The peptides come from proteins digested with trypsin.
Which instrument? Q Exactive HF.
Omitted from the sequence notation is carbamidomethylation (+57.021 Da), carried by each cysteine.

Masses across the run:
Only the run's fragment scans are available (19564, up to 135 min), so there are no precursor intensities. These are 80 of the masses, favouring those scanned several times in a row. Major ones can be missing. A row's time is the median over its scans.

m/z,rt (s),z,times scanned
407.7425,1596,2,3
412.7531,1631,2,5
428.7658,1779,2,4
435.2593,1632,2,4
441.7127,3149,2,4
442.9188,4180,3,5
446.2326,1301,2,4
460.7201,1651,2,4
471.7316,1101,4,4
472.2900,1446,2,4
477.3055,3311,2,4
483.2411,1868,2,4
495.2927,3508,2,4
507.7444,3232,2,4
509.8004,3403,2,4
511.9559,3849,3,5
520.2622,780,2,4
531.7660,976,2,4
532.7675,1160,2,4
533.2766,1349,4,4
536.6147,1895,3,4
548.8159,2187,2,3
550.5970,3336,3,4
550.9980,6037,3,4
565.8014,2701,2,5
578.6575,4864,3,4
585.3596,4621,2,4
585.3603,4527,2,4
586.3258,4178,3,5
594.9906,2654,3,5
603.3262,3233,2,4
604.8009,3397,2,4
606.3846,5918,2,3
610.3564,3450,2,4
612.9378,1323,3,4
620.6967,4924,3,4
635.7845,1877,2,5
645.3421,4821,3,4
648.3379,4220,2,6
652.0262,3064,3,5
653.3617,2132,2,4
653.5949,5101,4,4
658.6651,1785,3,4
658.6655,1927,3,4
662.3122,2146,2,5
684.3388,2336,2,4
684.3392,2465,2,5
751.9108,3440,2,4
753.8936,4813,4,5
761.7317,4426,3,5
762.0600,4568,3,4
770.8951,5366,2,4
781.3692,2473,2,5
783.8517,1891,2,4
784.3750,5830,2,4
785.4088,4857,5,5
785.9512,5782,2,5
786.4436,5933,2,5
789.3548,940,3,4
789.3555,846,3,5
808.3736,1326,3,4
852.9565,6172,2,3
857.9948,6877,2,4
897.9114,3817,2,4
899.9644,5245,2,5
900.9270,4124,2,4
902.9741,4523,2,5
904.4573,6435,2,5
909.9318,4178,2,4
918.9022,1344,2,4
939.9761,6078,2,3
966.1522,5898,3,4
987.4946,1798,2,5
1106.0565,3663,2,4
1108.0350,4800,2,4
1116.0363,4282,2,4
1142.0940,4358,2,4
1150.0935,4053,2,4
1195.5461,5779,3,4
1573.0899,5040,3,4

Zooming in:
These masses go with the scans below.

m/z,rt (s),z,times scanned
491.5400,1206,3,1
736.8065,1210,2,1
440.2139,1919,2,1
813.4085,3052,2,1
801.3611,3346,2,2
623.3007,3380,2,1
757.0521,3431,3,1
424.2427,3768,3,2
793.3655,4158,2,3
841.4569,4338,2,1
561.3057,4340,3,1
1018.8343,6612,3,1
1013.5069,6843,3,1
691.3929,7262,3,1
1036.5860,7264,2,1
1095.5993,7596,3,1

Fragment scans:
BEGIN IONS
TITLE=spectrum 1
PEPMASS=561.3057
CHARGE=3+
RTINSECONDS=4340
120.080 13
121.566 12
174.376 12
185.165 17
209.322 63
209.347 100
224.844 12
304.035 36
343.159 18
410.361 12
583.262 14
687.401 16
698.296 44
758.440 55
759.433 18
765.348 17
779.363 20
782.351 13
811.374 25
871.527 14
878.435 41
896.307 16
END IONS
What each peak is: y6+ 687.401; y7+ 758.440; y8+ 871.527; b5+ 583.262; b6+ 698.296; b7+ 811.374; internal VEN 343.159
Interpretation: PLENEDIIAVENVVK
Conf.: probable
Alternatives: none found

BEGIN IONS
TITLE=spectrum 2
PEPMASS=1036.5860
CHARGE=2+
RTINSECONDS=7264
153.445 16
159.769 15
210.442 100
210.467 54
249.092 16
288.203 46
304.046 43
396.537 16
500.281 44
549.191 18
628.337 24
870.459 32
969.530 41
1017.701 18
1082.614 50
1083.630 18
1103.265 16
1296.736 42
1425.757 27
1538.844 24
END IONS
What each peak is: y2+ 288.203; y4+ 500.281; y5+ 628.337; y7+ 870.459; y8+ 969.530; y9+ 1082.614; y11+ 1296.736; y13+ 1538.844
Interpretation: VVTSFLETLLVELQPDLR
Conf.: probable
Alternatives: none found

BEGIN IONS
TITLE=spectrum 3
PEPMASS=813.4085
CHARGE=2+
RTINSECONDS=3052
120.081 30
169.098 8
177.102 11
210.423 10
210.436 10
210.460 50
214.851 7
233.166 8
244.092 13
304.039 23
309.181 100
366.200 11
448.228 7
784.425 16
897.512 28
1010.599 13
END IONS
What each peak is: y7+ 784.425; y8+ 897.512; y9+ 1010.599; b2+ 244.092
Interpretation: NENEEILERPAQLA
Conf.: probable
Alternatives: none found

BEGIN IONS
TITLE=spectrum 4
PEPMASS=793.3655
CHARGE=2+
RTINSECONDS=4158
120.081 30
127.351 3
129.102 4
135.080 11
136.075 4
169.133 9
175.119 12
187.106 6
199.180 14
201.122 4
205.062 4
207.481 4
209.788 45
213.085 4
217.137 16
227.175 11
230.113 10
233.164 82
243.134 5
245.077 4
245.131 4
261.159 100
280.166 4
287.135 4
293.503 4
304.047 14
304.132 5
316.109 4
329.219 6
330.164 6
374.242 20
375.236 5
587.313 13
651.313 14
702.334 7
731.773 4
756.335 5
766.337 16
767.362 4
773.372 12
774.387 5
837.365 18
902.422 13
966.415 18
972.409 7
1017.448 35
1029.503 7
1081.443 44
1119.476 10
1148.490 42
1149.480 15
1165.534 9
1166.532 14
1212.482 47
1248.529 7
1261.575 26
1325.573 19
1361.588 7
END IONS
What each peak is: y1+ 175.119; y3+ 375.236; y5+ 651.313; y6+ 766.337; y7+ 837.365; y8+ 966.415; y9+ 1081.443; y10+ 1212.482; y11+ 1325.573; b2+ 261.159; b3+ 374.242; y5-CH4SO+ 587.313; y6-CH4SO+ 702.334; y7-CH4SO+ 773.372; y8-CH4SO+ 902.422; y9-CH4SO+ 1017.448; y10-CH4SO+ 1148.490; y11-CH4SO+ 1261.575; a2+ 233.164; internal LS 201.122; internal IM-CO 217.137; internal DE 245.077; internal IM 245.131; imm(F) 120.081
Interpretation: LFIMDEADEM[+15.9949]LSR
Conf.: secure
Alternatives: none found

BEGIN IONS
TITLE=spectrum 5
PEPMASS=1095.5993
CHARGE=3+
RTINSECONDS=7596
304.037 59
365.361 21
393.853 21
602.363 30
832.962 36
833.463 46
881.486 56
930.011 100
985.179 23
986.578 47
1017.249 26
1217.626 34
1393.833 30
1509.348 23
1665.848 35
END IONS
What each peak is: y6+ 602.363; y10+ 986.578; y16++ 832.962; y17++ 881.486; y18++ 930.011; y16++ isotope 833.463
Interpretation: SLGFSTQLDPGLPIPPPPEELLGLVDALVGSR
Conf.: uncertain
Alternatives: none found

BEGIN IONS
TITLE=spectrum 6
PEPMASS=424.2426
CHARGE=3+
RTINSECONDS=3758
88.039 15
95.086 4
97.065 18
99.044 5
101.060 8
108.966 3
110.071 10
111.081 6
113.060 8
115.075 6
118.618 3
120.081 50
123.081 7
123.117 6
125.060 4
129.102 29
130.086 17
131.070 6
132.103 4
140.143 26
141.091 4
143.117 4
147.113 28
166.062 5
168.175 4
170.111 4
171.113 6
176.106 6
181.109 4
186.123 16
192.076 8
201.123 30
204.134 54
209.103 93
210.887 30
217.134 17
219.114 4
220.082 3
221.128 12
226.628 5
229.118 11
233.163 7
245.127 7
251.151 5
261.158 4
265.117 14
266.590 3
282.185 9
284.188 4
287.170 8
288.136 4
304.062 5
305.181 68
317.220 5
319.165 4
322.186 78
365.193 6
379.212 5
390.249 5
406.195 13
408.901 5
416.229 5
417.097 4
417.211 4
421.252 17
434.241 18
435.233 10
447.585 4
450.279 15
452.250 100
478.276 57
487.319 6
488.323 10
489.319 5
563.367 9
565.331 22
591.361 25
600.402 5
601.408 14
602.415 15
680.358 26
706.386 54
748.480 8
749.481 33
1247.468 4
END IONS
What each peak is: y1+ 147.113; y2+ 204.134; y3+ 305.181; y4+ 452.250; y4++ 226.628; y5+ 565.331; y6+ 680.358; b2+ 209.103; b3+ 322.186; b4+ 421.252; b5+ 478.276; b6+ 591.361; b7+ 706.386; y1-H2O+ 129.102; y1-NH3+ 130.086; y2-H2O+ 186.123; y3-H2O+ 287.170; y4-H2O+ 434.241; a2+ 181.109; a5+ 450.279; a6+ 563.367; internal GL-CO 143.117; internal GL 171.113; internal LD-CO 201.123; internal LD 229.118; internal IF-CO 233.163; internal HI 251.151; internal IF 261.158; imm(D) 88.039; imm(H) 110.071; imm(F) 120.081
Interpretation: AHIVGLDIFTGK
Conf.: secure
Alternatives: none found

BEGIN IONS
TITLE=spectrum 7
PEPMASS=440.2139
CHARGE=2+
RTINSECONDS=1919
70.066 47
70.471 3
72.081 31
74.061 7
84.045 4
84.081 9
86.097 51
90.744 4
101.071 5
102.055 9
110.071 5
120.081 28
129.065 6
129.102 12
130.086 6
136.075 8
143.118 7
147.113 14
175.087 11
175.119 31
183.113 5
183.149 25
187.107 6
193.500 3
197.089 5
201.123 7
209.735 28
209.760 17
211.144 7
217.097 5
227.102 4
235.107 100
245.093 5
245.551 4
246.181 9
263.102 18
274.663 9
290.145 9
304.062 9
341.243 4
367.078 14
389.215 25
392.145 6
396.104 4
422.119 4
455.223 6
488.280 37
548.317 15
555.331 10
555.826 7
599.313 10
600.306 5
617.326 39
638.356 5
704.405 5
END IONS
What each peak is: y1+ 175.119; y2+ 290.145; y3+ 389.215; y4+ 488.280; y5+ 617.326; b2+ 263.102; b3+ 392.145; y5-H2O+ 599.313; b2-H2O+ 245.093; a2+ 235.107; imm(V) 72.081; imm(E-H2O) 84.045; imm(E) 102.055; imm(F) 120.081
Interpretation: DFEVVDR
Conf.: secure
Alternatives: none found

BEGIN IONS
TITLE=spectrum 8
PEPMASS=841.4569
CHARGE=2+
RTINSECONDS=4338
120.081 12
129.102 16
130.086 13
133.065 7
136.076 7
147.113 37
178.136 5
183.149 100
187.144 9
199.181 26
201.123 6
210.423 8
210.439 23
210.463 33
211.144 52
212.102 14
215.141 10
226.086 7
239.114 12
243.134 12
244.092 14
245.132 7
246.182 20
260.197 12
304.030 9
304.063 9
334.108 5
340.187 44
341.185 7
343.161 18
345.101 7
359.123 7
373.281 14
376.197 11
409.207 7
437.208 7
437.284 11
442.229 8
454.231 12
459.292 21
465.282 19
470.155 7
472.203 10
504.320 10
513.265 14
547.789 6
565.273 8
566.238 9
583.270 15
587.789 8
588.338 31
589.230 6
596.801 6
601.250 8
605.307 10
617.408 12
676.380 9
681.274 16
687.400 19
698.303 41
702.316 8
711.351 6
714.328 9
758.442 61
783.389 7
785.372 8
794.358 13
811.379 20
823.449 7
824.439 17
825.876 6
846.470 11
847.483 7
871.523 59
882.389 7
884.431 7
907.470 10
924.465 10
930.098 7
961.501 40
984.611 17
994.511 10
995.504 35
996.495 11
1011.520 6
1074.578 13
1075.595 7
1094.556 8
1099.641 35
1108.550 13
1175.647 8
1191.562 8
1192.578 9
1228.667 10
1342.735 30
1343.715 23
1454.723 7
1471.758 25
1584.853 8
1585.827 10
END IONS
The same neutral mass as scan 1, at another charge and at about the same time. Recurring here: that scan's b5+, b6+, b7+, y6+, y7+ and y8+.
What each peak is: y1+ 147.113; y2+ 246.182; y4+ 459.292; y5+ 588.338; y6+ 687.400; y7+ 758.442; y8+ 871.523; y9+ 984.611; y10+ 1099.641; y11+ 1228.667; y12+ 1342.735; y13+ 1471.758; y14+ 1584.853; b2+ 211.144; b3+ 340.187; b4+ 454.231; b5+ 583.270; b6+ 698.303; b7+ 811.379; b8+ 924.465; b9+ 995.504; b10+ 1094.556; y1-H2O+ 129.102; y1-NH3+ 130.086; y13-NH3+ 1454.723; b4-NH3+ 437.208; b5-H2O+ 565.273; b5-NH3+ 566.238; b6-NH3+ 681.274; b7-NH3+ 794.358; a2+ 183.149; a7+ 783.389; internal LE-CO 215.141; internal LE 243.134; internal EN 244.092; internal VEN 343.161; internal VENV 442.229; internal NEDI 472.203
Interpretation: PLENEDIIAVENVVK
Conf.: secure
Alternatives: none found

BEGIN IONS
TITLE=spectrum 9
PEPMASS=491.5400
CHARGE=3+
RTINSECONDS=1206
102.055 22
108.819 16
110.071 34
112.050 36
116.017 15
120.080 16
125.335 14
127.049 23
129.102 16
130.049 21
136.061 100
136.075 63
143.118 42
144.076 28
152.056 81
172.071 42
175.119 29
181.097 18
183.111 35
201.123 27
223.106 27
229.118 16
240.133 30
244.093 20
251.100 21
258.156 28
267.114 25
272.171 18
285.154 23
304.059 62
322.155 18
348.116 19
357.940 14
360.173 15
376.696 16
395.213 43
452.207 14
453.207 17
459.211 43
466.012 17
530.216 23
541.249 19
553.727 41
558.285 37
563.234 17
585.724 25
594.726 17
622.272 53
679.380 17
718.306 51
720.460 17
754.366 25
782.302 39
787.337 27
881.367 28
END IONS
What each peak is: y1+ 175.119; y2+ 322.155; y3+ 459.211; y4+ 622.272; y5+ 782.302; y8++ 594.726; b2+ 172.071; b3+ 285.154; y2-CH4SO+ 258.156; y3-CH4SO+ 395.213; y5-CH4SO+ 718.306; y6-CH4SO+ 881.367; y8-H2O++ 585.724; a2+ 144.076; imm(E) 102.055; imm(H) 110.071; imm(Y) 136.075
Interpretation: NGLENYCYHM[+15.9949]R
Conf.: secure
Alternatives: none found

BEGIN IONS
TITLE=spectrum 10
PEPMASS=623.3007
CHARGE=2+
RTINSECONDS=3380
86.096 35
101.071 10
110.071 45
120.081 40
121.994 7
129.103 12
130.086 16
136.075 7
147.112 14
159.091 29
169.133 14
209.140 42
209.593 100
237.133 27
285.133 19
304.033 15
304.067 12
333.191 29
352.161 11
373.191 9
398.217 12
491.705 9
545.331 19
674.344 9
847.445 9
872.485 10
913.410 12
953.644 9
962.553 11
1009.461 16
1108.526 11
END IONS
What each peak is: y1+ 147.112; y2+ 333.191; y8+ 1009.461; y9+ 1108.526; b2+ 237.133; b3+ 352.161; b8+ 913.410; y1-H2O+ 129.103; y1-NH3+ 130.086; a2+ 209.140; imm(L/I) 86.096; imm(H) 110.071; imm(F) 120.081; imm(W) 159.091
Interpretation: HVDLFGEDWK
Conf.: secure
Alternatives: none found

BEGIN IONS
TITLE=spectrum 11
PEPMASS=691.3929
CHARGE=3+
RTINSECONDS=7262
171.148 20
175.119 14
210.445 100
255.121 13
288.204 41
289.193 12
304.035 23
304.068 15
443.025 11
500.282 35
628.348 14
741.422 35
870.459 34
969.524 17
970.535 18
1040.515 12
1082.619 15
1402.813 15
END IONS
Same neutral mass as scan 2, in a different charge state and at about the same time. Recurring here: that scan's y2+, y4+, y5+, y7+, y8+ and y9+.
What each peak is: y1+ 175.119; y2+ 288.204; y4+ 500.282; y5+ 628.348; y6+ 741.422; y7+ 870.459; y8+ 969.524; y9+ 1082.619; a2+ 171.148; y8+ isotope 970.535
Interpretation: VVTSFLETLLVELQPDLR
Conf.: probable
Alternatives: none found

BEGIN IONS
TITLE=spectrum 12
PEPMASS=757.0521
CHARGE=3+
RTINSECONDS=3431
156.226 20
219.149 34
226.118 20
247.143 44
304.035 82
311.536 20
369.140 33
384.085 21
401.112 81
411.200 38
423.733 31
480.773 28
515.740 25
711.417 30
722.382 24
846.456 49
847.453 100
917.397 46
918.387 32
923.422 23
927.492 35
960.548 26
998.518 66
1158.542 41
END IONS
What each peak is: y6+ 711.417; y8+ 927.492; b8+ 917.397; b9++ 515.740; b11+ 1158.542
Interpretation: M[+15.9949]NNHTFVGLAGLATDVQTVHK
Conf.: probable
Alternatives: none found

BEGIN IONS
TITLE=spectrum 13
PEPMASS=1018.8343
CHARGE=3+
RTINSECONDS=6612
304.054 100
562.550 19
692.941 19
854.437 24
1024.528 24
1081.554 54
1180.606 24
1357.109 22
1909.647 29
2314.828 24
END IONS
What each peak is: y7+ 854.437; y9+ 1024.528; y10+ 1081.554
Interpretation: LQEPM[+15.9949]FLVDITCPQDAVGGIYSTLNTR
Conf.: uncertain
Alternatives: none found

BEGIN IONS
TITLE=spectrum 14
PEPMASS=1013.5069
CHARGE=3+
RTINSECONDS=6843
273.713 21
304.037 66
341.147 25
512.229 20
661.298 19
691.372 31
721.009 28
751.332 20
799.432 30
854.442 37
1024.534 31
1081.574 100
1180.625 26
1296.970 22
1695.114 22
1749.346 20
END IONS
What each peak is: y6+ 691.372; y7+ 854.442; y9+ 1024.534; y10+ 1081.574; y11+ 1180.625; internal PQD 341.147
Interpretation: LQEPMFLVDITCPQDAVGGIYSTLNTR
Conf.: uncertain
Alternatives: none found

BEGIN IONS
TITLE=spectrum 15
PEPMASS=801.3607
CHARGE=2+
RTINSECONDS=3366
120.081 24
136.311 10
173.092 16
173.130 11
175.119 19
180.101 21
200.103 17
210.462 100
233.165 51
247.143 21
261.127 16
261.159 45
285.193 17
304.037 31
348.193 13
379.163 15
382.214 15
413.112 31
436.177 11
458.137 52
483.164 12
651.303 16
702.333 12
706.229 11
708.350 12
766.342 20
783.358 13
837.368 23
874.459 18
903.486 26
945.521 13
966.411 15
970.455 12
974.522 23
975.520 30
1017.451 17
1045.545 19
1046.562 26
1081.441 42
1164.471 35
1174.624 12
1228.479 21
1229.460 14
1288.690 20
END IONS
Compared with scan 4, the neutral mass is about 15.99 Da heavier. Shared peaks include scan 4's b2+, y1+, y5+, y6+, y7+, y8+ and y9+. Moved by the same mass: scan 4's y10+ to 1228.479.
What each peak is: y1+ 175.119; y5+ 651.303; y6+ 766.342; y7+ 837.368; y8+ 966.411; y9+ 1081.441; y10+ 1228.479; b2+ 261.159; y9-CH4SO+ 1017.451; a2+ 233.165; imm(F) 120.081
Interpretation: LFIM[+15.9949]DEADEM[+15.9949]LSR
Conf.: secure
Alternatives: none found

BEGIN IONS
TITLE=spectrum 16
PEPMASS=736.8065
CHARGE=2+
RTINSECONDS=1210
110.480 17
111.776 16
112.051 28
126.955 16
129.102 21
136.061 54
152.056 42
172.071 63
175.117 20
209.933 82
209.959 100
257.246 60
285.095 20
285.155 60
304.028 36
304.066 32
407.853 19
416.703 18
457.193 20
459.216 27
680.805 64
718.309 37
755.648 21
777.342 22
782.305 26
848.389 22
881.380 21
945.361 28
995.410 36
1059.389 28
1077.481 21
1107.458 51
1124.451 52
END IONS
The same neutral mass as scan 9, at another charge and at about the same time. Recurring here: that scan's b2+, b3+, y1+, y3+ and y5+.
What each peak is: y1+ 175.117; y3+ 459.216; y5+ 782.305; y6+ 945.361; b2+ 172.071; b3+ 285.155; y5-CH4SO+ 718.309; y7-CH4SO+ 995.410; y8-CH4SO+ 1124.451
Interpretation: NGLENYCYHM[+15.9949]R
Conf.: secure
Alternatives: none found

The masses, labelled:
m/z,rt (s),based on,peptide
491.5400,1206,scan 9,NGLENYCYHM[+15.9949]R
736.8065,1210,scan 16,NGLENYCYHM[+15.9949]R
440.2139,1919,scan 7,DFEVVDR
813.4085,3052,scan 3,NENEEILERPAQLA
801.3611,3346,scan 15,LFIM[+15.9949]DEADEM[+15.9949]LSR
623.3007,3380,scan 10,HVDLFGEDWK
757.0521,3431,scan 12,M[+15.9949]NNHTFVGLAGLATDVQTVHK
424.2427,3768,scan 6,AHIVGLDIFTGK
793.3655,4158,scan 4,LFIMDEADEM[+15.9949]LSR
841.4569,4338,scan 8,PLENEDIIAVENVVK
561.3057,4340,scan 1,PLENEDIIAVENVVK
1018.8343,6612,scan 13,LQEPM[+15.9949]FLVDITCPQDAVGGIYSTLNTR (uncertain)
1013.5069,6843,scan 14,LQEPMFLVDITCPQDAVGGIYSTLNTR (uncertain)
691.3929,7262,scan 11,VVTSFLETLLVELQPDLR
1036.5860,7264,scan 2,VVTSFLETLLVELQPDLR
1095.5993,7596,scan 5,SLGFSTQLDPGLPIPPPPEELLGLVDALVGSR (uncertain)